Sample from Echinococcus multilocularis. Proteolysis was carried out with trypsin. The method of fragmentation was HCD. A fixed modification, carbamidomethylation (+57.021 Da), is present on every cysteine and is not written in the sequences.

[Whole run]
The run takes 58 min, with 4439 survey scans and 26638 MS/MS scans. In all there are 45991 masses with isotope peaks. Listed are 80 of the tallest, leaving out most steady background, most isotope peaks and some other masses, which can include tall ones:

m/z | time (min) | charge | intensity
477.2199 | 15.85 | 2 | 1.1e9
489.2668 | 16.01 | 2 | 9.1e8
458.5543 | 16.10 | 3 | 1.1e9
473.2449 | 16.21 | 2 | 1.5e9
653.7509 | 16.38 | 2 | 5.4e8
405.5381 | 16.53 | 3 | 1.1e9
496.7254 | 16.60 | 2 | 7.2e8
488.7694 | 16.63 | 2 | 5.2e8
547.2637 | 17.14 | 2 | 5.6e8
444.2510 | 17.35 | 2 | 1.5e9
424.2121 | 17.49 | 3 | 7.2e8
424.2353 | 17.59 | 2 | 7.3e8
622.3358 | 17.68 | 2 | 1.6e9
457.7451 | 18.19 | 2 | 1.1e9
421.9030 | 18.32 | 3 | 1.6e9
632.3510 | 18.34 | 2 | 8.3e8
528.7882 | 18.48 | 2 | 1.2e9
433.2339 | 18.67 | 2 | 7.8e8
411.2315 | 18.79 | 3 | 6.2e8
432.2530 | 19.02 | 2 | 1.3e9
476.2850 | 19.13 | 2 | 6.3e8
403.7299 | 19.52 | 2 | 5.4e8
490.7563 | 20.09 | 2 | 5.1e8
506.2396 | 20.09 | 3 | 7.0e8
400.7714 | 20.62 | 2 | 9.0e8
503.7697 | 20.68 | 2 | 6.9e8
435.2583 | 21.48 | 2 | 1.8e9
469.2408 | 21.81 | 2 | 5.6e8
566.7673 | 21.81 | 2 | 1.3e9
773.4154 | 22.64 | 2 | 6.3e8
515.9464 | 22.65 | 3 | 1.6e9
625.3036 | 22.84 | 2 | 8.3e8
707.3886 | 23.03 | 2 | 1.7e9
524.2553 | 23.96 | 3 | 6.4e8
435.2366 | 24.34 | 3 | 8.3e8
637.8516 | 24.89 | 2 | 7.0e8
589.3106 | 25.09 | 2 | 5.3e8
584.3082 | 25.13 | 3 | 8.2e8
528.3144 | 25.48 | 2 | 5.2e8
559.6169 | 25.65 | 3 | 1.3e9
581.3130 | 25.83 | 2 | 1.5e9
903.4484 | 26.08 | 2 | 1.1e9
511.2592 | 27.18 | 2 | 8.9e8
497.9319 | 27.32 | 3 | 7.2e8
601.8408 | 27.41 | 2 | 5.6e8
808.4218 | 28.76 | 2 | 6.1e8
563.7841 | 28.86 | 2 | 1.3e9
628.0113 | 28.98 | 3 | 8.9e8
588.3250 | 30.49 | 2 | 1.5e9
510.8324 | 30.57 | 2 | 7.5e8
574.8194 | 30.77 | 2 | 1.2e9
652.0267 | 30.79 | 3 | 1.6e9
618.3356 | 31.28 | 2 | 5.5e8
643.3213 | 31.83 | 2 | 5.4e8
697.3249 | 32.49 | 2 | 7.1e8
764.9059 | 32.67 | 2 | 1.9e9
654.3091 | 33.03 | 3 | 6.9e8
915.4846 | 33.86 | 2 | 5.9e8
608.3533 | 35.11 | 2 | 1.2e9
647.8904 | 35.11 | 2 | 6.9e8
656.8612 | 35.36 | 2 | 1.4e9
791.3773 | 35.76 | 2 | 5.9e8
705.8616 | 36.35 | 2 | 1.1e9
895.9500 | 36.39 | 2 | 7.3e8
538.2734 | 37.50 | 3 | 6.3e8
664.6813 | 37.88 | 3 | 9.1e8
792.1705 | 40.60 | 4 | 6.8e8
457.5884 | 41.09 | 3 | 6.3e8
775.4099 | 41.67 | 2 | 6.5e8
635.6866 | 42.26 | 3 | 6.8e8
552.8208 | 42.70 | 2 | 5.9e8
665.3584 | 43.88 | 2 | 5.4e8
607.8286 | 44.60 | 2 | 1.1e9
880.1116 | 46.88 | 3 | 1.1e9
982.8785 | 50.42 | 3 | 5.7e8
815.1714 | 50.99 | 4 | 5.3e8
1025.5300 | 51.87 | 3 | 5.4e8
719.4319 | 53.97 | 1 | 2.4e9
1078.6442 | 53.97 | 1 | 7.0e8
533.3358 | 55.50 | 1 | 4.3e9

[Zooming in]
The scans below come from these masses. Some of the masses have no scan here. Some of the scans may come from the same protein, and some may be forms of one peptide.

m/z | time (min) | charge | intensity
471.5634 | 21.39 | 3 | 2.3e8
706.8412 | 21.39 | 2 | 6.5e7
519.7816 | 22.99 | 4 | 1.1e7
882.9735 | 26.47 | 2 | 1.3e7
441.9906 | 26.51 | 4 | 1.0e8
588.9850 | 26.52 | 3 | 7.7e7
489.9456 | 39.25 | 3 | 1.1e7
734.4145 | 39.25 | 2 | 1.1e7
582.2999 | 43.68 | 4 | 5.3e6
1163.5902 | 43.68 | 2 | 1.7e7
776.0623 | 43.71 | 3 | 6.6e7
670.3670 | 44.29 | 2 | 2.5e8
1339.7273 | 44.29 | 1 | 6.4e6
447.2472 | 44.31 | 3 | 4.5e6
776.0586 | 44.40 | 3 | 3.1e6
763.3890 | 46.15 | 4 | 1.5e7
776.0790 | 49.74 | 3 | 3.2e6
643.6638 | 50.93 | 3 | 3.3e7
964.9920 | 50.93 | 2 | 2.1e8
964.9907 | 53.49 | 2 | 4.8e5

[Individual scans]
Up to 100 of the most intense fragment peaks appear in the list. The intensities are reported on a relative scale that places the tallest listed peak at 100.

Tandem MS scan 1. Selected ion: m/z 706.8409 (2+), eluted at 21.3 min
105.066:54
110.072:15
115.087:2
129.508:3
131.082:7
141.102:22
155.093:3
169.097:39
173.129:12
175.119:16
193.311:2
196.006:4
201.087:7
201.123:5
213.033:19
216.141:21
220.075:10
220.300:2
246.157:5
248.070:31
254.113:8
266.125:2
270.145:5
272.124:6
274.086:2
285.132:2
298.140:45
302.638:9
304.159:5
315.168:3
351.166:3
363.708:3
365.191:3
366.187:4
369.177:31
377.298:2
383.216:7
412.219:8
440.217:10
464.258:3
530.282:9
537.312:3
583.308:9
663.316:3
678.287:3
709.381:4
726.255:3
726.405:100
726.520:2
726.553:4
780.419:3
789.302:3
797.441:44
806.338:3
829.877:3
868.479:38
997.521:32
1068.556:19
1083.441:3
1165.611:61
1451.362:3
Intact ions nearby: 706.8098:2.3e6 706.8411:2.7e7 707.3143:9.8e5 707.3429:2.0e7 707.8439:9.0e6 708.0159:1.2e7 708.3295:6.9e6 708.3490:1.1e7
Assignment: SCPAEAAPVFHAR
Confidence: 99%
Alternatives: -
Peak annotations: 175.119 [y1]; 246.157 [y2]; 383.216 [y3]; 530.282 [y4]; 726.405 [y6]; 363.708 [y6 2+]; 797.441 [y7]; 868.479 [y8]; 997.521 [y9]; 1068.556 [y10]; 1165.611 [y11]; 583.308 [y11 2+]; 663.316 [y12 2+]; 248.070 [b2]; 366.187 [y3-NH3]; 709.381 [y6-NH3]; 780.419 [y7-NH3]; 220.075 [a2]; 141.102 [internal PA-CO]; 169.097 [internal PA]; 201.087 [internal AE]; 254.113 [internal AEA-H2O]; 272.124 [internal AEA]; 285.132 [internal FH]; 298.140 [internal PAE]; 369.177 [internal PAEA]; 440.217 [internal PAEAA]; 110.072 [immonium H]

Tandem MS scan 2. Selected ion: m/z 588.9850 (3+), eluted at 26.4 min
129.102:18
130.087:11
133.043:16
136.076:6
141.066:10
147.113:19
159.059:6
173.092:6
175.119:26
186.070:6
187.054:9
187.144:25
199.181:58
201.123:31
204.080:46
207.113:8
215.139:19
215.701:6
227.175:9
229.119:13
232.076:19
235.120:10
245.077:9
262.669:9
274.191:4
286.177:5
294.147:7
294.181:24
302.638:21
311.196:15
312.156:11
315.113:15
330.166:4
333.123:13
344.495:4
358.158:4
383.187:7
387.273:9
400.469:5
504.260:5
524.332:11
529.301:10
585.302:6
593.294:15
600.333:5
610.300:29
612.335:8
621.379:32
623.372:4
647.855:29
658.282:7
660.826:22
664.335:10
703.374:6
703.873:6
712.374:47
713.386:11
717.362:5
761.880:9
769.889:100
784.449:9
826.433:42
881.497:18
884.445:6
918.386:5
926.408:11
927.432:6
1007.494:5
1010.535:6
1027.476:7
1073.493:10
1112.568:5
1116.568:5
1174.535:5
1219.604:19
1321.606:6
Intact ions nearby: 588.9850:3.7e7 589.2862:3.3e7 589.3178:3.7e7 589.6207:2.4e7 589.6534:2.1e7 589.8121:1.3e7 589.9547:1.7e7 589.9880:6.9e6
Assignment: LLDEAGREPYPHLVR
Confidence: 99%
Alternatives: -
Peak annotations: 175.119 [y1]; 274.191 [y2]; 387.273 [y3]; 524.332 [y4]; 262.669 [y4 2+]; 621.379 [y5]; 311.196 [y5 2+]; 784.449 [y6]; 881.497 [y7]; 1010.535 [y8]; 612.335 [y10 2+]; 647.855 [y11 2+]; 712.374 [y12 2+]; 769.889 [y13 2+]; 826.433 [y14 2+]; 227.175 [b2]; 884.445 [b8]; 703.374 [y12-H2O 2+]; 703.873 [y12-NH3 2+]; 199.181 [a2]; 201.123 [internal LD-CO]; 229.119 [internal LD]; 235.120 [internal PH]; 245.077 [internal DE]; 358.158 [internal LDE]; 136.076 [immonium Y]

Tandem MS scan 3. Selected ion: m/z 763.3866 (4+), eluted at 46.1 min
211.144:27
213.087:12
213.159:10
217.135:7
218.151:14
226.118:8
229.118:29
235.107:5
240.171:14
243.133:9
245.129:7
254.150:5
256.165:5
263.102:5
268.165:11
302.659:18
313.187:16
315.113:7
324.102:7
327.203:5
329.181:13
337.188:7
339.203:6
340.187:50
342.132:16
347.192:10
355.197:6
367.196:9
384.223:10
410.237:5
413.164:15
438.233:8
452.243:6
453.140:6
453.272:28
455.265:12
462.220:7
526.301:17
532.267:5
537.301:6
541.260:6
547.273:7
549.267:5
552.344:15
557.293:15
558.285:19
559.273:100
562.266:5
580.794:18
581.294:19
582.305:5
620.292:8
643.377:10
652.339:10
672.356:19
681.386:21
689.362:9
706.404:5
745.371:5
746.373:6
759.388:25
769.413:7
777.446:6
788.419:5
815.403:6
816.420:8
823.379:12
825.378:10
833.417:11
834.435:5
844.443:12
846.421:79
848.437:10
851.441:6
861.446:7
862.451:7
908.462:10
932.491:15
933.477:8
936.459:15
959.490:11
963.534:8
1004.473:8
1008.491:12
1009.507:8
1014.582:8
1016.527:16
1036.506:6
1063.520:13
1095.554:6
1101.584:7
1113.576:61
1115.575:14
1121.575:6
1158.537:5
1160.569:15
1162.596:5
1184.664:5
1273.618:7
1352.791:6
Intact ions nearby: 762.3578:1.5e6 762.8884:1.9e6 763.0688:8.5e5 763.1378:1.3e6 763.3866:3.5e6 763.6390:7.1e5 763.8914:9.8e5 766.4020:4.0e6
Assignment: AQLAAAYSGVPLELVEYCPGISSLPDEAK as its M+2 isotope
Confidence: 99%
Alternatives: -
Peak annotations: 218.151 [y2]; 347.192 [y3]; 462.220 [y4]; 559.273 [y5]; 672.356 [y6]; 759.388 [y7]; 846.421 [y8]; 1016.527 [y10]; 1113.576 [y11]; 557.293 [y11 2+]; 1273.618 [y12]; 313.187 [b3]; 384.223 [b4]; 455.265 [b5]; 526.301 [b6]; 689.362 [b7]; 833.417 [b9]; 932.491 [b10]; 329.181 [y3-H2O]; 541.260 [y5-H2O]; 367.196 [b4-NH3]; 438.233 [b5-NH3]; 815.403 [b9-H2O]; 254.150 [internal GVP]; 256.165 [internal LAA]; 268.165 [internal PGI]; 315.113 [internal CPG]; 327.203 [internal LAAA]; 340.187 [internal PLE]; 342.132 [internal PDE]; 355.197 [internal PGIS]; 413.164 [internal PDEA]; 453.272 [internal PLEL]; 681.386 [internal PLELVE]

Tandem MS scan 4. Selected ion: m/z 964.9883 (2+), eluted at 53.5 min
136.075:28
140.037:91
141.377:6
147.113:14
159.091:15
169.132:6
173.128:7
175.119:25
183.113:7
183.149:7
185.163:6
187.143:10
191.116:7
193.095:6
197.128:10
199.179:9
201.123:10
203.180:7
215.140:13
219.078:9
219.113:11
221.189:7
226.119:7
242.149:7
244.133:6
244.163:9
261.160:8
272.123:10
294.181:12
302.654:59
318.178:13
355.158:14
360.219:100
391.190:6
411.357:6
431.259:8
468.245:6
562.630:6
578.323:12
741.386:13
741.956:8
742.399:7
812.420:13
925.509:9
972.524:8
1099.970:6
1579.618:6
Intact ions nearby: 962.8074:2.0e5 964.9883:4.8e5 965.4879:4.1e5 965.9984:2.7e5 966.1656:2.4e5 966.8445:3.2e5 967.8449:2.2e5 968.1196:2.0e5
Assignment: DGVTLFDANAIAYFLGNK
Confidence: 99%
Alternatives: -
Peak annotations: 147.113 [y1]; 261.160 [y2]; 318.178 [y3]; 431.259 [y4]; 578.323 [y5]; 741.386 [y6]; 812.420 [y7]; 925.509 [y8]; 272.123 [b3]; 355.158 [b4-H2O]; 468.245 [b5-H2O]; 244.133 [a3]; 136.075 [immonium Y]

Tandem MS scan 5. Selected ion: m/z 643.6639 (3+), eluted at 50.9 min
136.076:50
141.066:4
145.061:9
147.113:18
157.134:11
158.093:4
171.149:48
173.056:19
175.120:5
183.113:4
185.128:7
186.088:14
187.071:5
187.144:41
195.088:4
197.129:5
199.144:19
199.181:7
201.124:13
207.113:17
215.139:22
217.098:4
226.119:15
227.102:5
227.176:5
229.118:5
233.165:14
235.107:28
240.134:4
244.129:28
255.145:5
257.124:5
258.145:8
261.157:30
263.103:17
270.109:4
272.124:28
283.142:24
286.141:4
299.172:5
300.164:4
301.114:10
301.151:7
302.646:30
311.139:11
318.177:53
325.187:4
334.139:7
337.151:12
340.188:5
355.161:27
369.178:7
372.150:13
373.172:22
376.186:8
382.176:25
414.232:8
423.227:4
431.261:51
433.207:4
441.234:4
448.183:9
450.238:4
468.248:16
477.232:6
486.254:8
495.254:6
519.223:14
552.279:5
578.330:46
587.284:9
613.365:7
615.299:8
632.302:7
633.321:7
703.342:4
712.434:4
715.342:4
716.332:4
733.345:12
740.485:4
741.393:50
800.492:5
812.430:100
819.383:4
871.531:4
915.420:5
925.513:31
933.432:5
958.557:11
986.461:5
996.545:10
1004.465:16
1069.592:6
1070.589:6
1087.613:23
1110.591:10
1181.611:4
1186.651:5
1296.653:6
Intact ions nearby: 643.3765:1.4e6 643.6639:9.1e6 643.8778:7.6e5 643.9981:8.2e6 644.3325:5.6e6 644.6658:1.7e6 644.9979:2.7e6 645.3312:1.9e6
Same neutral mass as scan 4, in a different charge state, but 3 min earlier. The peaks in common include scan 4's y1, y2, y3, y4, y5, y6, y7 and y8.
Assignment: DGVTLFDANAIAYFLGNK
Confidence: 99%
Alternatives: -
Peak annotations: 147.113 [y1]; 261.157 [y2]; 318.177 [y3]; 431.261 [y4]; 578.330 [y5]; 741.393 [y6]; 812.430 [y7]; 925.513 [y8]; 996.545 [y9]; 1110.591 [y10]; 1296.653 [y12]; 173.056 [b2]; 272.124 [b3]; 373.172 [b4]; 486.254 [b5]; 633.321 [b6]; 819.383 [b8]; 933.432 [b9]; 1004.465 [b10]; 300.164 [y3-H2O]; 301.151 [y3-NH3]; 414.232 [y4-NH3]; 355.161 [b4-H2O]; 468.248 [b5-H2O]; 915.420 [b9-H2O]; 986.461 [b10-H2O]; 145.061 [a2]; 244.129 [a3]; 157.134 [internal AI-CO]; 158.093 [internal AN-CO]; 183.113 [internal VT-H2O]; 185.128 [internal AI]; 186.088 [internal AN]; 187.071 [internal DA]; 187.144 [internal TL-CO]; 197.129 [internal TL-H2O]; 201.124 [internal VT]; 207.113 [internal AY-CO]; 215.139 [internal TL]; 235.107 [internal AY]; 240.134 [internal GVT-H2O]; 257.124 [internal ANA]; 258.145 [internal GVT]; 263.103 [internal FD]; 283.142 [internal YF-CO]; 299.172 [internal NAI]; 301.114 [internal DAN]; 311.139 [internal YF]; 334.139 [internal FDA]; 372.150 [internal DANA]; 376.186 [internal LFD]; 382.176 [internal AYF]; 448.183 [internal FDAN]; 477.232 [internal TLFD]; 136.076 [immonium Y]

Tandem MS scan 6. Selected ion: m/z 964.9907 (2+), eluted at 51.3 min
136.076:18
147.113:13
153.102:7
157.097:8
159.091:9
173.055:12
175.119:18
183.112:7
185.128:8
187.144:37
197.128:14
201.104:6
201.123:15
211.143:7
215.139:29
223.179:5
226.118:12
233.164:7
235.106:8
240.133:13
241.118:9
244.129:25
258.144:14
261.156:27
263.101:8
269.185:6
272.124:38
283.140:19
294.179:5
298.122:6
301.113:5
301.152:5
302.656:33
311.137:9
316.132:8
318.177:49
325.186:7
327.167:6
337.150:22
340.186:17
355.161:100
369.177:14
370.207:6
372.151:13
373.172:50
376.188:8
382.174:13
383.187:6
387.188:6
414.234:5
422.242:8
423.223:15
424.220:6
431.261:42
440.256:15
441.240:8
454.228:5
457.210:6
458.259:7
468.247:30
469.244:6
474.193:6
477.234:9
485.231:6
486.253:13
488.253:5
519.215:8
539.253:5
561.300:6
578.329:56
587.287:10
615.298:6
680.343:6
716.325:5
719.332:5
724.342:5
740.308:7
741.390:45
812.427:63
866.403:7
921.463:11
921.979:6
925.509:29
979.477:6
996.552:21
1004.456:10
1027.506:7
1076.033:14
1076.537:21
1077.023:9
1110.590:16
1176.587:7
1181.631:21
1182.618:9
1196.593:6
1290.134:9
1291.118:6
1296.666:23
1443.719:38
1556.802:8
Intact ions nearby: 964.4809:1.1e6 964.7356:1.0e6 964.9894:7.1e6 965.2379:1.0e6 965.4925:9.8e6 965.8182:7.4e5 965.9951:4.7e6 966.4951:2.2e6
The same neutral mass as scan 5, at another charge and at about the same time. Shared peaks include that scan's y4, y5, y6, y7, y8, y9, y10 and y12.
Assignment: DGVTLFDANAIAYFLGNK
Confidence: 99%
Alternatives: -
Peak annotations: 147.113 [y1]; 261.156 [y2]; 318.177 [y3]; 431.261 [y4]; 578.329 [y5]; 741.390 [y6]; 812.427 [y7]; 925.509 [y8]; 996.552 [y9]; 1110.590 [y10]; 1181.631 [y11]; 1296.666 [y12]; 1443.719 [y13]; 1556.802 [y14]; 173.055 [b2]; 272.124 [b3]; 373.172 [b4]; 486.253 [b5]; 1004.456 [b10]; 301.152 [y3-NH3]; 414.234 [y4-NH3]; 561.300 [y5-NH3]; 355.161 [b4-H2O]; 468.247 [b5-H2O]; 244.129 [a3]; 458.259 [a5]; 157.097 [internal GV]; 183.112 [internal VT-H2O]; 185.128 [internal AI]; 187.144 [internal TL-CO]; 197.128 [internal TL-H2O]; 201.123 [internal VT]; 215.139 [internal TL]; 235.106 [internal AY]; 240.133 [internal GVT-H2O]; 258.144 [internal GVT]; 263.101 [internal FD]; 301.113 [internal DAN]; 311.137 [internal YF]; 370.207 [internal ANAI]; 372.151 [internal DANA]; 376.188 [internal LFD]; 382.174 [internal AYF]; 424.220 [internal YFL]; 477.234 [internal TLFD]; 136.076 [immonium Y]

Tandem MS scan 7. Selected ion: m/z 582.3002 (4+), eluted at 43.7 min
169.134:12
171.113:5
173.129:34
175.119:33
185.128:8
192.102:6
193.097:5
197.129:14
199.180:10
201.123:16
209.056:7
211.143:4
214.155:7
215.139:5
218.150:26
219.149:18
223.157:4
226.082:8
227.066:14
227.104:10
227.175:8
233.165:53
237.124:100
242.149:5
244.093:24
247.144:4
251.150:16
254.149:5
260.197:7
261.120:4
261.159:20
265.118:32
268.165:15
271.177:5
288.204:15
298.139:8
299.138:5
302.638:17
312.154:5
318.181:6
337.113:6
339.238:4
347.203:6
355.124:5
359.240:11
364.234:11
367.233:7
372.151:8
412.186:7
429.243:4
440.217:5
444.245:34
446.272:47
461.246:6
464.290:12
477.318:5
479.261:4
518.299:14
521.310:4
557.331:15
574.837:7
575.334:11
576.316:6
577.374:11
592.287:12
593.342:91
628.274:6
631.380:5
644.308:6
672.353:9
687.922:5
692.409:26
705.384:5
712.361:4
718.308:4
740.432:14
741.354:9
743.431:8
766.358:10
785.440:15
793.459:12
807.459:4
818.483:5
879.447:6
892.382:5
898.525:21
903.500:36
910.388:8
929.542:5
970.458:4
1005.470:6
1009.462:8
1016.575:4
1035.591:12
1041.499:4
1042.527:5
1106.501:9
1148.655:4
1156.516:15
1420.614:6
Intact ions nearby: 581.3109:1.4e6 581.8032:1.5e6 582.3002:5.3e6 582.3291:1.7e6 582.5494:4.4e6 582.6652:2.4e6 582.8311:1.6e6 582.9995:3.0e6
Assignment: TYFVDEHITQADLTVFSALR
Confidence: 99%
Alternatives: -
Peak annotations: 175.119 [y1]; 288.204 [y2]; 359.240 [y3]; 446.272 [y4]; 593.342 [y5]; 692.409 [y6]; 793.459 [y7]; 265.118 [b2]; 412.186 [b3]; 892.382 [b7]; 1005.470 [b8]; 1106.501 [b9]; 271.177 [y2-NH3]; 429.243 [y4-NH3]; 575.334 [y5-H2O]; 576.316 [y5-NH3]; 644.308 [b11-H2O 2+]; 237.124 [a2]
Looks chimeric with: DQQIILHLLDIPEAK (3+, m/z 582.66): 218.150 [y2]; 244.093 [b2]; 372.151 [b3]; 444.245 [y4]; 557.331 [y5]; 672.353 [y6]; 785.440 [y7]; 898.525 [y8]; 1035.591 [y9]

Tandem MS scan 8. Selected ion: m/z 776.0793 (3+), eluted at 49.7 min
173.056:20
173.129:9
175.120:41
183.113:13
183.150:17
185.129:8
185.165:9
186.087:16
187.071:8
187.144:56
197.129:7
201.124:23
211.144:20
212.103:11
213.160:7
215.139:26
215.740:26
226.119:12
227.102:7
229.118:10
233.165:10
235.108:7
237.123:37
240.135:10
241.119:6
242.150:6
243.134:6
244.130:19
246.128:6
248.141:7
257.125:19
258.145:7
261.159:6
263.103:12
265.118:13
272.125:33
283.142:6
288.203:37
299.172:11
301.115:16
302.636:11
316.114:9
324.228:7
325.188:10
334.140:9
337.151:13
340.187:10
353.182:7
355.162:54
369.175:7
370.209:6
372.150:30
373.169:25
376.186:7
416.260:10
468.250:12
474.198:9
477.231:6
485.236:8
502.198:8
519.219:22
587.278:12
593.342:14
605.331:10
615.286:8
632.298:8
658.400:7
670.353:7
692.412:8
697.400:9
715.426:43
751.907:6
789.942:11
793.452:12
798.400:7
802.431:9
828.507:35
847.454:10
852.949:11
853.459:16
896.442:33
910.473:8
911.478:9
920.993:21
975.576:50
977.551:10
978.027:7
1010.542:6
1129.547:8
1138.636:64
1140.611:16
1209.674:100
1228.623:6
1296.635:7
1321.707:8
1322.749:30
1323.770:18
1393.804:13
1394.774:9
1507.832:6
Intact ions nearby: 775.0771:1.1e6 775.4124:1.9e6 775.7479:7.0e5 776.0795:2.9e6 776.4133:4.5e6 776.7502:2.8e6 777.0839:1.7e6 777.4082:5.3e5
Compared with scan 5, the neutral mass is about 397.25 Da heavier. Recurring here: that scan's b2, b3 and b4. Shifted by that mass: that scan's y2 to 658.400 (y5 here), y3 to 715.426 (y6 here), y4 to 828.507 (y7 here), y5 to 975.576 (y8 here), y6 to 1138.636 (y9 here).
Assignment: DGVTLFDANAIAYFLGNKQLR
Confidence: 99%
Alternatives: -
Peak annotations: 175.120 [y1]; 288.203 [y2]; 416.260 [y3]; 658.400 [y5]; 715.426 [y6]; 828.507 [y7]; 975.576 [y8]; 1138.636 [y9]; 1209.674 [y10]; 605.331 [y10 2+]; 1322.749 [y11]; 1393.804 [y12]; 697.400 [y12 2+]; 1507.832 [y13]; 789.942 [y14 2+]; 847.454 [y15 2+]; 920.993 [y16 2+]; 173.056 [b2]; 272.125 [b3]; 373.169 [b4]; 355.162 [b4-H2O]; 468.250 [b5-H2O]; 244.130 [a3]; 173.129 [internal VT-CO]; 183.113 [internal VT-H2O]; 185.129 [internal AI]; 186.087 [internal AN]; 187.071 [internal DA]; 187.144 [internal TL-CO]; 197.129 [internal TL-H2O]; 201.124 [internal VT]; 215.139 [internal TL]; 233.165 [internal LF-CO]; 235.108 [internal AY]; 240.135 [internal GVT-H2O]; 242.150 [internal QL]; 257.125 [internal ANA]; 258.145 [internal GVT]; 261.159 [internal LF]; 263.103 [internal FD]; 299.172 [internal NAI]; 301.115 [internal DAN]; 334.140 [internal FDA]; 370.209 [internal ANAI]; 372.150 [internal DANA]; 376.186 [internal LFD]; 477.231 [internal TLFD]

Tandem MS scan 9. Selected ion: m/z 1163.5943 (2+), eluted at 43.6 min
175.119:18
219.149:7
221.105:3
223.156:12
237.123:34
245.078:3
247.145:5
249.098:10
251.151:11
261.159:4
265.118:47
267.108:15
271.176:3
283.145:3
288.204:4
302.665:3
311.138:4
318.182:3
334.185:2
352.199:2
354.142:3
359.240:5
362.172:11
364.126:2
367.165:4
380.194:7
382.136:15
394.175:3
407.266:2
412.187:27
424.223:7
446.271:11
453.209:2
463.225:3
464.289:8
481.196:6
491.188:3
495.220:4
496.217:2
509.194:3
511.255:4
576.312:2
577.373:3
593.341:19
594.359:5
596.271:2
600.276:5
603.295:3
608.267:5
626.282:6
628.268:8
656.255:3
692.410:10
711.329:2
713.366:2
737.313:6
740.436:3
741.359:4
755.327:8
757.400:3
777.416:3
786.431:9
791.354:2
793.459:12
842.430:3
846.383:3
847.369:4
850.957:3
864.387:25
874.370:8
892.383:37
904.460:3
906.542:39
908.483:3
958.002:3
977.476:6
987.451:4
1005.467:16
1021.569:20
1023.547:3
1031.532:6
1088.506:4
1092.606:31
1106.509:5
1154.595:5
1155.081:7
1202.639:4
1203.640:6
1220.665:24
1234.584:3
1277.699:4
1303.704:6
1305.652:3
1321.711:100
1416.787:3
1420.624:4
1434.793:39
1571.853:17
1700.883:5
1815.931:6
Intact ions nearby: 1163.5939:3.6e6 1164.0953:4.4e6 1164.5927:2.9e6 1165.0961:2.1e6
Same neutral mass as scan 7, at another charge and at about the same time. Recurring here: scan 7's b9, y1, y2, y3, y4, y5, y6 and y7.
Assignment: TYFVDEHITQADLTVFSALR
Confidence: 99%
Alternatives: -
Peak annotations: 175.119 [y1]; 288.204 [y2]; 359.240 [y3]; 446.271 [y4]; 593.341 [y5]; 692.410 [y6]; 793.459 [y7]; 906.542 [y8]; 1021.569 [y9]; 1092.606 [y10]; 1220.665 [y11]; 1321.711 [y12]; 1434.793 [y13]; 1571.853 [y14]; 786.431 [y14 2+]; 850.957 [y15 2+]; 1815.931 [y16]; 958.002 [y17 2+]; 1031.532 [y18 2+]; 265.118 [b2]; 412.187 [b3]; 511.255 [b4]; 626.282 [b5]; 755.327 [b6]; 892.383 [b7]; 1005.467 [b8]; 1106.509 [b9]; 1234.584 [b10]; 271.176 [y2-NH3]; 576.312 [y5-NH3]; 1203.640 [y11-NH3]; 1303.704 [y12-H2O]; 1416.787 [y13-H2O]; 394.175 [b3-H2O]; 608.267 [b5-H2O]; 737.313 [b6-H2O]; 874.370 [b7-H2O]; 987.451 [b8-H2O]; 1088.506 [b9-H2O]; 237.123 [a2]; 864.387 [a7]; 977.476 [a8]; 1154.595 [precursor-H2O 2+]; 1155.081 [precursor-NH3 2+]; 219.149 [internal FV-CO]; 223.156 [internal HI-CO]; 245.078 [internal DE]; 247.145 [internal FV]; 249.098 [internal EH-H2O]; 251.151 [internal HI]; 267.108 [internal EH]; 283.145 [internal YF-CO]; 311.138 [internal YF]; 334.185 [internal HIT-H2O]; 352.199 [internal HIT]; 362.172 [internal FVD]; 364.126 [internal DEH-H2O]; 380.194 [internal EHI]; 382.136 [internal DEH]; 495.220 [internal DEHI]

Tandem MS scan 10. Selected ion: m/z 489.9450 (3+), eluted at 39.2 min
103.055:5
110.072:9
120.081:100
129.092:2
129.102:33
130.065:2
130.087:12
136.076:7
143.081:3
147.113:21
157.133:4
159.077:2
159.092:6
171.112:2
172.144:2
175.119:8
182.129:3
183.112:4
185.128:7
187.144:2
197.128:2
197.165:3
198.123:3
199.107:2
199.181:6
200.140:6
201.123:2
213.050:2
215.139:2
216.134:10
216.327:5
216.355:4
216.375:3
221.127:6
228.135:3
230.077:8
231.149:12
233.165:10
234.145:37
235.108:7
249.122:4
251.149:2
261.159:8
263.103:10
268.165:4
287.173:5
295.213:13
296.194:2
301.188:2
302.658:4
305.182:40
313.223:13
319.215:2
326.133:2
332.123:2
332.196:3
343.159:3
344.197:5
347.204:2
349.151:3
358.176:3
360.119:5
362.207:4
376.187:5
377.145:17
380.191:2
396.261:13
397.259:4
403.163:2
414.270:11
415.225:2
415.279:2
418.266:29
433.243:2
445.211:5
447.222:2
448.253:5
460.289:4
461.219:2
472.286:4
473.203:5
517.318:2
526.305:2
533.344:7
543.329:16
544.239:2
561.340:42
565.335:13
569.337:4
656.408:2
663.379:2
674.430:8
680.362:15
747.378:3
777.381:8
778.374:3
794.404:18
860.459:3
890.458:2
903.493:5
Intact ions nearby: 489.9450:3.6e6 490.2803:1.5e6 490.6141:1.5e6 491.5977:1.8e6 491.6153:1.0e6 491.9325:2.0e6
Assignment: KALTFLNDFLASK
Confidence: 99%
Alternatives: -
Peak annotations: 147.113 [y1]; 234.145 [y2]; 305.182 [y3]; 418.266 [y4]; 565.335 [y5]; 680.362 [y6]; 794.404 [y7]; 200.140 [b2]; 313.223 [b3]; 414.270 [b4]; 561.340 [b5]; 674.430 [b6]; 903.493 [b8]; 129.102 [y1-H2O]; 130.087 [y1-NH3]; 216.134 [y2-H2O]; 287.173 [y3-H2O]; 201.123 [y4-NH3 2+]; 777.381 [y7-NH3]; 890.458 [y8-NH3]; 182.129 [b2-H2O]; 183.112 [b2-NH3]; 295.213 [b3-H2O]; 296.194 [b3-NH3]; 396.261 [b4-H2O]; 543.329 [b5-H2O]; 656.408 [b6-H2O]; 172.144 [a2]; 533.344 [a5]; 157.133 [internal AL-CO]; 159.077 [internal AS]; 185.128 [internal AL]; 187.144 [internal LT-CO]; 197.128 [internal LT-H2O]; 215.139 [internal LT]; 221.127 [internal TF-CO]; 228.135 [internal LN]; 230.077 [internal ND]; 233.165 [internal FL-CO]; 235.108 [internal DF-CO]; 249.122 [internal TF]; 261.159 [internal FL]; 263.103 [internal DF]; 332.196 [internal FLA]; 343.159 [internal LND]; 344.197 [internal LTF-H2O]; 362.207 [internal LTF]; 376.187 [internal DFL]; 377.145 [internal NDF]; 433.243 [internal ALTF]; 447.222 [internal DFLA]; 120.081 [immonium F]

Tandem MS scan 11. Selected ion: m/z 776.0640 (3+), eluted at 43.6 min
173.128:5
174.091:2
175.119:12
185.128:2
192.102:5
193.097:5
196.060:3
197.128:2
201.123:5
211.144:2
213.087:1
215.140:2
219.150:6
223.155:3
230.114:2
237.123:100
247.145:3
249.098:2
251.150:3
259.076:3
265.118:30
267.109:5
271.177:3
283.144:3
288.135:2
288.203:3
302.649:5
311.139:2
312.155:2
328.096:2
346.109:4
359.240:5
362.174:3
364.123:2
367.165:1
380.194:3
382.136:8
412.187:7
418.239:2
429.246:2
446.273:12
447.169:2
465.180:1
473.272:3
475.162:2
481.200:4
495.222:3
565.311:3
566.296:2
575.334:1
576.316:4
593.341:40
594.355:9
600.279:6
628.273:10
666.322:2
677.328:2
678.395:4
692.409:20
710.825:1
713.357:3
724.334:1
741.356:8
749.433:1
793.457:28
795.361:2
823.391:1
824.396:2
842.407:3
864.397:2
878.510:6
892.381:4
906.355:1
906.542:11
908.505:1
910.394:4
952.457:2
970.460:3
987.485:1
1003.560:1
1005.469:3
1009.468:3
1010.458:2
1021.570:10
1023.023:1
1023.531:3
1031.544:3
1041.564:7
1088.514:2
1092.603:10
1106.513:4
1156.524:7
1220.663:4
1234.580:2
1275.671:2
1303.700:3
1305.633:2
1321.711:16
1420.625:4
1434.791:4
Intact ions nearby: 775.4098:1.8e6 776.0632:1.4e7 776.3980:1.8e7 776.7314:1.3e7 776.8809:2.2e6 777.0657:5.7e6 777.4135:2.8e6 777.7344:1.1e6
Same neutral mass as scan 7, at another charge and at about the same time. Recurring here: scan 7's b9, y1, y2, y3, y4, y5, y6 and y7.
Assignment: TYFVDEHITQADLTVFSALR
Confidence: 99%
Alternatives: -
Peak annotations: 175.119 [y1]; 288.203 [y2]; 359.240 [y3]; 446.273 [y4]; 593.341 [y5]; 692.409 [y6]; 793.457 [y7]; 906.542 [y8]; 1021.570 [y9]; 1092.603 [y10]; 1220.663 [y11]; 1321.711 [y12]; 1434.791 [y13]; 1031.544 [y18 2+]; 265.118 [b2]; 412.187 [b3]; 892.381 [b7]; 1005.469 [b8]; 1106.513 [b9]; 1234.580 [b10]; 1420.625 [b12]; 710.825 [b12 2+]; 271.177 [y2-NH3]; 429.246 [y4-NH3]; 575.334 [y5-H2O]; 576.316 [y5-NH3]; 1003.560 [y9-H2O]; 1303.700 [y12-H2O]; 1023.023 [y18-NH3 2+]; 1088.514 [b9-H2O]; 237.123 [a2]; 173.128 [internal TV-CO]; 185.128 [internal AL]; 197.128 [internal IT-H2O]; 201.123 [internal TV]; 215.140 [internal IT]; 219.150 [internal FV-CO]; 223.155 [internal HI-CO]; 230.114 [internal TQ]; 247.145 [internal FV]; 249.098 [internal EH-H2O]; 251.150 [internal HI]; 267.109 [internal EH]; 283.144 [internal YF-CO]; 311.139 [internal YF]; 362.174 [internal FVD]; 364.123 [internal DEH-H2O]; 380.194 [internal EHI]; 382.136 [internal DEH]; 481.200 [internal VDEH]; 495.222 [internal DEHI]; 1023.531 [y18-NH3 2+ isotope]

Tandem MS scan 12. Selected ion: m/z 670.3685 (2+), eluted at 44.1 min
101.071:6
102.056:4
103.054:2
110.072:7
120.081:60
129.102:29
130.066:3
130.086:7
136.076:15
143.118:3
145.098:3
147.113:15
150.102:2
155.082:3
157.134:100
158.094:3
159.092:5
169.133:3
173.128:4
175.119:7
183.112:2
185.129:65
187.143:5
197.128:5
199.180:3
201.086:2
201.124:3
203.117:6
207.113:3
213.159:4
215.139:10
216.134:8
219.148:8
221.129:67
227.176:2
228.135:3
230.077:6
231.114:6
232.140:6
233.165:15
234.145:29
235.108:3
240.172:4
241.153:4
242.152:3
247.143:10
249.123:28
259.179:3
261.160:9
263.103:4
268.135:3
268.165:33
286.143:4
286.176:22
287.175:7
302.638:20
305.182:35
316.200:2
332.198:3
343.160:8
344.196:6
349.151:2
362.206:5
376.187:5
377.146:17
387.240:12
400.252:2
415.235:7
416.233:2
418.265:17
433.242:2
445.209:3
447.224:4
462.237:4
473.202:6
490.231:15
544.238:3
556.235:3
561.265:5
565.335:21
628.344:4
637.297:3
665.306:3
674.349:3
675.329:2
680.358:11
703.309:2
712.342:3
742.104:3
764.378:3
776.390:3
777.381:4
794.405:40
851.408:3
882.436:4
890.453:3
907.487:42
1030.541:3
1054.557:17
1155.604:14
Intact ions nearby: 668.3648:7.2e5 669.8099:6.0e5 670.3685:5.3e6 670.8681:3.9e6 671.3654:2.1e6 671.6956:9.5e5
Compared with scan 10, this peptide measures about 128.09 Da lighter. Shared peaks include scan 10's y1, y2, y3, y4, y5, y6 and y7. Shifted by that mass: that scan's b3 to 185.129 (b2 here), b4 to 286.176 (b3 here), b5 to 433.242 (b4 here).
Assignment: ALTFLNDFLASK
Confidence: 99%
Alternatives: -
Peak annotations: 147.113 [y1]; 234.145 [y2]; 305.182 [y3]; 418.265 [y4]; 565.335 [y5]; 680.358 [y6]; 794.405 [y7]; 907.487 [y8]; 1054.557 [y9]; 1155.604 [y10]; 185.129 [b2]; 286.176 [b3]; 433.242 [b4]; 129.102 [y1-H2O]; 130.086 [y1-NH3]; 216.134 [y2-H2O]; 287.175 [y3-H2O]; 400.252 [y4-H2O]; 776.390 [y7-H2O]; 777.381 [y7-NH3]; 890.453 [y8-NH3]; 268.165 [b3-H2O]; 415.235 [b4-H2O]; 157.134 [a2]; 187.143 [internal LT-CO]; 197.128 [internal LT-H2O]; 215.139 [internal LT]; 221.129 [internal TF-CO]; 228.135 [internal LN]; 230.077 [internal ND]; 231.114 [internal TF-H2O]; 233.165 [internal FL-CO]; 235.108 [internal DF-CO]; 249.123 [internal TF]; 261.160 [internal FL]; 263.103 [internal DF]; 332.198 [internal FLA]; 343.160 [internal LND]; 344.196 [internal LTF-H2O]; 362.206 [internal LTF]; 376.187 [internal DFL]; 377.146 [internal NDF]; 447.224 [internal DFLA]; 490.231 [internal FLND]; 120.081 [immonium F]

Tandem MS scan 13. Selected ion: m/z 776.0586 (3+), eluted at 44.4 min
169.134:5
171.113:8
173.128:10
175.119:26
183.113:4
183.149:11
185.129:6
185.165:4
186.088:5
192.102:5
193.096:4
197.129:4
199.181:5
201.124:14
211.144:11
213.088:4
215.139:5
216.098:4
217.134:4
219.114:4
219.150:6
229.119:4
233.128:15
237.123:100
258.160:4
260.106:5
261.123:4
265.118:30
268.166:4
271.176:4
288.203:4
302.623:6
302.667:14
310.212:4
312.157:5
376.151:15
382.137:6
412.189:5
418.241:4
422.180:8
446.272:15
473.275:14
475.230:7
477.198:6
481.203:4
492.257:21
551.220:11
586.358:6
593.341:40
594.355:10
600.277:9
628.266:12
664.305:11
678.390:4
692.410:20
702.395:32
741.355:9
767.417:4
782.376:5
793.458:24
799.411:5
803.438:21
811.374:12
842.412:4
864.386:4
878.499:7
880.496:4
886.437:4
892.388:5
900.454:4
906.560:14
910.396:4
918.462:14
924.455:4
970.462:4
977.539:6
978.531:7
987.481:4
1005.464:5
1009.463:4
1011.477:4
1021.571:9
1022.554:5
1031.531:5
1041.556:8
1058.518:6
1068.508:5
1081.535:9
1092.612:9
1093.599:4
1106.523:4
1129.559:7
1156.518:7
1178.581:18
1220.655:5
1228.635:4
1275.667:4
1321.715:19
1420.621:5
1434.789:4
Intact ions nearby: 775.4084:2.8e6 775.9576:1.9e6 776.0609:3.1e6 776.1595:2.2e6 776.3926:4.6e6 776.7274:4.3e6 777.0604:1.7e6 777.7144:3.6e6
The same precursor as scan 11. The peaks in common include that scan's y6, y7, y9, y10, y11, y12, y13 and y18 2+.
Assignment: TYFVDEHITQADLTVFSALR
Confidence: 90%
Alternatives: -
Peak annotations: 175.119 [y1]; 288.203 [y2]; 446.272 [y4]; 593.341 [y5]; 692.410 [y6]; 793.458 [y7]; 1021.571 [y9]; 1092.612 [y10]; 1220.655 [y11]; 1321.715 [y12]; 1434.789 [y13]; 1031.531 [y18 2+]; 265.118 [b2]; 412.189 [b3]; 892.388 [b7]; 1005.464 [b8]; 1106.523 [b9]; 1420.621 [b12]; 271.176 [y2-NH3]; 1011.477 [b18-NH3 2+]; 237.123 [a2]; 864.386 [a7]; 382.137 [internal DEH]; 481.203 [internal VDEH]

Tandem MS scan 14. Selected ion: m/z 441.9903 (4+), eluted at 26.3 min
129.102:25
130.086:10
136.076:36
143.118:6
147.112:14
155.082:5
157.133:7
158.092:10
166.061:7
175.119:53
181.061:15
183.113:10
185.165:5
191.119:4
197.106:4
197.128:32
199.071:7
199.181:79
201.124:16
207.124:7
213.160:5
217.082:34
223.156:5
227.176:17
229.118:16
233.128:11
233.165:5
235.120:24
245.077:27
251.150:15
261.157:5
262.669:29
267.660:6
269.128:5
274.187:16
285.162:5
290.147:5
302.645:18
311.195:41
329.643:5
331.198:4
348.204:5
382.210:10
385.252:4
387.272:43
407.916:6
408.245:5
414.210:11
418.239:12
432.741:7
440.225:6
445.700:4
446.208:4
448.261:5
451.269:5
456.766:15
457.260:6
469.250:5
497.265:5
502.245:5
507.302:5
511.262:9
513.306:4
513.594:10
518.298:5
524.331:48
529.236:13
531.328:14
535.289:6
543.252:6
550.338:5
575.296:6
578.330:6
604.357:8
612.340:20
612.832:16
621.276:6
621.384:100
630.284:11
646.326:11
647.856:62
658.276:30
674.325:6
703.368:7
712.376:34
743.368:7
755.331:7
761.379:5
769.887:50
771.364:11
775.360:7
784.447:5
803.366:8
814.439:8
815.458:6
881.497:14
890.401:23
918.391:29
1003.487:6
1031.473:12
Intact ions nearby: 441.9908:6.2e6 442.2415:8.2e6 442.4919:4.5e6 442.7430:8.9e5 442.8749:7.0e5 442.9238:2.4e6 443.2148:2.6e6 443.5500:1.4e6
The same neutral mass as scan 2, in a different charge state and at about the same time. The peaks in common include scan 2's y5, y5 2+, y6, y7, y10 2+, y11 2+, y12 2+ and y13 2+.
Assignment: LLDEAGREPYPHLVR
Confidence: 99%
Alternatives: -
Peak annotations: 175.119 [y1]; 274.187 [y2]; 387.272 [y3]; 524.331 [y4]; 262.669 [y4 2+]; 621.384 [y5]; 311.195 [y5 2+]; 784.447 [y6]; 881.497 [y7]; 612.340 [y10 2+]; 647.856 [y11 2+]; 712.376 [y12 2+]; 769.887 [y13 2+]; 513.594 [y13 3+]; 227.176 [b2]; 158.092 [y1-NH3]; 507.302 [y4-NH3]; 604.357 [y5-NH3]; 432.741 [y7-NH3 2+]; 497.265 [y8-NH3 2+]; 703.368 [y12-H2O 2+]; 761.379 [y13-NH3 2+]; 199.181 [a2]; 185.165 [internal LV-CO]; 201.124 [internal LD-CO]; 207.124 [internal PH-CO]; 213.160 [internal LV]; 217.082 [internal DE-CO]; 223.156 [internal HL-CO]; 229.118 [internal LD]; 235.120 [internal PH]; 245.077 [internal DE]; 251.150 [internal HL]; 348.204 [internal PHL]; 414.210 [internal EAGR]; 440.225 [internal GREP]; 136.076 [immonium Y]

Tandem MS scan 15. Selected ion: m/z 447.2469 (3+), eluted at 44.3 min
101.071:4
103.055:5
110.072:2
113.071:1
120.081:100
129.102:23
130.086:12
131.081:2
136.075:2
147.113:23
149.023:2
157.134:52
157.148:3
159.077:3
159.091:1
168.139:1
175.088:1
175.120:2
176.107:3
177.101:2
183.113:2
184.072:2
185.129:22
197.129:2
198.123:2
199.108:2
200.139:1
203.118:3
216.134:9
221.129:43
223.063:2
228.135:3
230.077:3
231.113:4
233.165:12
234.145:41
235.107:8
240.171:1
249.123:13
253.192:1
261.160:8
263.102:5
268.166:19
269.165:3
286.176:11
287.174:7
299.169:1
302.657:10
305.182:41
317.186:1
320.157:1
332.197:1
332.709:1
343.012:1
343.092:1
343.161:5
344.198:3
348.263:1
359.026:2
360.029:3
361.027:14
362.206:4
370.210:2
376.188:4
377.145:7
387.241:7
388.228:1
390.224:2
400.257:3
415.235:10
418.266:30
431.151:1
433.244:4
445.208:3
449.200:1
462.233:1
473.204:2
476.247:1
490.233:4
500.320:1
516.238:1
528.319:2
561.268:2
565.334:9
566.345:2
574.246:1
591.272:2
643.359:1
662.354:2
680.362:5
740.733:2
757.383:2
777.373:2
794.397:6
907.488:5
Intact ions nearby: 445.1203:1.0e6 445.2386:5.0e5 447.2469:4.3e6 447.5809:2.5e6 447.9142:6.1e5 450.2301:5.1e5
Same neutral mass as scan 12, at another charge and at about the same time. The peaks in common include scan 12's y1, y2, y3, y4, y5, y6, y7 and y8.
Assignment: ALTFLNDFLASK
Confidence: 99%
Alternatives: -
Peak annotations: 147.113 [y1]; 234.145 [y2]; 305.182 [y3]; 418.266 [y4]; 565.334 [y5]; 680.362 [y6]; 794.397 [y7]; 907.488 [y8]; 185.129 [b2]; 286.176 [b3]; 433.244 [b4]; 129.102 [y1-H2O]; 130.086 [y1-NH3]; 216.134 [y2-H2O]; 287.174 [y3-H2O]; 400.257 [y4-H2O]; 662.354 [y6-H2O]; 777.373 [y7-NH3]; 268.166 [b3-H2O]; 415.235 [b4-H2O]; 528.319 [b5-H2O]; 757.383 [b7-H2O]; 157.134 [a2]; 131.081 [internal AS-CO]; 159.077 [internal AS]; 200.139 [internal LN-CO]; 221.129 [internal TF-CO]; 228.135 [internal LN]; 230.077 [internal ND]; 231.113 [internal TF-H2O]; 233.165 [internal FL-CO]; 235.107 [internal DF-CO]; 249.123 [internal TF]; 261.160 [internal FL]; 263.102 [internal DF]; 332.197 [internal FLA]; 343.161 [internal LND]; 344.198 [internal LTF-H2O]; 362.206 [internal LTF]; 376.188 [internal DFL]; 377.145 [internal NDF]; 476.247 [internal TFLN]; 490.233 [internal FLND]; 120.081 [immonium F]

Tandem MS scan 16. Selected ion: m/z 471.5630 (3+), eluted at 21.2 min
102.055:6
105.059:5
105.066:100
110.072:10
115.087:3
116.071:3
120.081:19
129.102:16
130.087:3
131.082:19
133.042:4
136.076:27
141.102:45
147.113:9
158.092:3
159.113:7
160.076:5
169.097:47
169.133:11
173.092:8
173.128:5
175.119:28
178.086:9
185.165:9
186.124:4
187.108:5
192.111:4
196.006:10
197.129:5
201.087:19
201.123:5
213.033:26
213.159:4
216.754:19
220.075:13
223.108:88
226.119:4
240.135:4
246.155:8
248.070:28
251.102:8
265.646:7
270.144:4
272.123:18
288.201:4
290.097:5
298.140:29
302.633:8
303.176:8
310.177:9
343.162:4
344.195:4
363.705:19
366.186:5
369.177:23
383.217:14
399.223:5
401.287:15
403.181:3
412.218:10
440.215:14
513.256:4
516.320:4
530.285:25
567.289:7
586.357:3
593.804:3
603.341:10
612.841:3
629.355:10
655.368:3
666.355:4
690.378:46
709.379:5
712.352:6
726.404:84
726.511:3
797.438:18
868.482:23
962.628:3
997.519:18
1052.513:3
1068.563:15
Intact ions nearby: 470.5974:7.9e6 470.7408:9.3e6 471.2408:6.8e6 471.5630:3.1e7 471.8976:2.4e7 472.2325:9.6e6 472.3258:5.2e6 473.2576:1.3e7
Same neutral mass as scan 1, at another charge and at about the same time. Recurring here: that scan's y3, y4, y6, y6 2+, y7, y8, y9 and y10.
Assignment: SCPAEAAPVFHAR
Confidence: 99%
Alternatives: -
Peak annotations: 175.119 [y1]; 246.155 [y2]; 383.217 [y3]; 192.111 [y3 2+]; 530.285 [y4]; 265.646 [y4 2+]; 629.355 [y5]; 726.404 [y6]; 363.705 [y6 2+]; 797.438 [y7]; 399.223 [y7 2+]; 868.482 [y8]; 997.519 [y9]; 1068.563 [y10]; 248.070 [b2]; 158.092 [y1-NH3]; 366.186 [y3-NH3]; 513.256 [y4-NH3]; 709.379 [y6-NH3]; 220.075 [a2]; 240.135 [internal AAP]; 272.123 [internal AEA]; 298.140 [internal PAE]; 343.162 [internal AEAA]; 344.195 [internal PVF]; 369.177 [internal PAEA]; 440.215 [internal PAEAA]; 102.055 [immonium E]; 110.072 [immonium H]; 120.081 [immonium F]; 133.042 [immonium C(cam)]

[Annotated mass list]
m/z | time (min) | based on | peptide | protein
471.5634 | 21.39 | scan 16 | SCPAEAAPVFHAR | Eukaryotic translation elongation factor 1 (A0A087VYS3)
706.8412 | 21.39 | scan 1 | SCPAEAAPVFHAR | Eukaryotic translation elongation factor 1 (A0A087VYS3)
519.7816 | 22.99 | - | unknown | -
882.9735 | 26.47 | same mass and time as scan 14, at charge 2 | LLDEAGREPYPHLVR | Eukaryotic translation elongation factor 1 (A0A087VYS3)
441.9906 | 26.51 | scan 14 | LLDEAGREPYPHLVR | Eukaryotic translation elongation factor 1 (A0A087VYS3)
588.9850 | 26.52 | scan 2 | LLDEAGREPYPHLVR | Eukaryotic translation elongation factor 1 (A0A087VYS3)
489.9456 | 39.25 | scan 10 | KALTFLNDFLASK | Eukaryotic translation elongation factor 1 (A0A087VYS3)
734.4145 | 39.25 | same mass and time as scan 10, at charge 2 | KALTFLNDFLASK | Eukaryotic translation elongation factor 1 (A0A087VYS3)
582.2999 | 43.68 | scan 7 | TYFVDEHITQADLTVFSALR | Eukaryotic translation elongation factor 1 (A0A087VYS3)
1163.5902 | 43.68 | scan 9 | TYFVDEHITQADLTVFSALR | Eukaryotic translation elongation factor 1 (A0A087VYS3)
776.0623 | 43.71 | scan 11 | TYFVDEHITQADLTVFSALR | Eukaryotic translation elongation factor 1 (A0A087VYS3)
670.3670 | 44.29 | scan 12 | ALTFLNDFLASK | Eukaryotic translation elongation factor 1 (A0A087VYS3)
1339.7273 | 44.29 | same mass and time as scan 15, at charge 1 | ALTFLNDFLASK | Eukaryotic translation elongation factor 1 (A0A087VYS3)
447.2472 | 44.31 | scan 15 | ALTFLNDFLASK | Eukaryotic translation elongation factor 1 (A0A087VYS3)
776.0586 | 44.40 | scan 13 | TYFVDEHITQADLTVFSALR | Eukaryotic translation elongation factor 1 (A0A087VYS3)
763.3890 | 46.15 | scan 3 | AQLAAAYSGVPLELVEYCPGISSLPDEAK as its M+2 isotope | Eukaryotic translation elongation factor 1 (A0A087VYS3)
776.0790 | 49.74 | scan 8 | DGVTLFDANAIAYFLGNKQLR | Eukaryotic translation elongation factor 1 (A0A087VYS3)
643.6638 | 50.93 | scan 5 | DGVTLFDANAIAYFLGNK | Eukaryotic translation elongation factor 1 (A0A087VYS3)
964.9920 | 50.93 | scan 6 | DGVTLFDANAIAYFLGNK | Eukaryotic translation elongation factor 1 (A0A087VYS3)
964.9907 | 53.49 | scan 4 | DGVTLFDANAIAYFLGNK | Eukaryotic translation elongation factor 1 (A0A087VYS3)

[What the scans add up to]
- Scans 1, 2, 3, 4, 5, 6, 7, 8, 9, 10, 11, 12, 13, 14, 15 and 16: 8 peptides of Eukaryotic translation elongation factor 1 (EmuJ_000113800, A0A087VYS3). These scans cover residues 19-81, 131-163 and 169-183 of its 420 residues.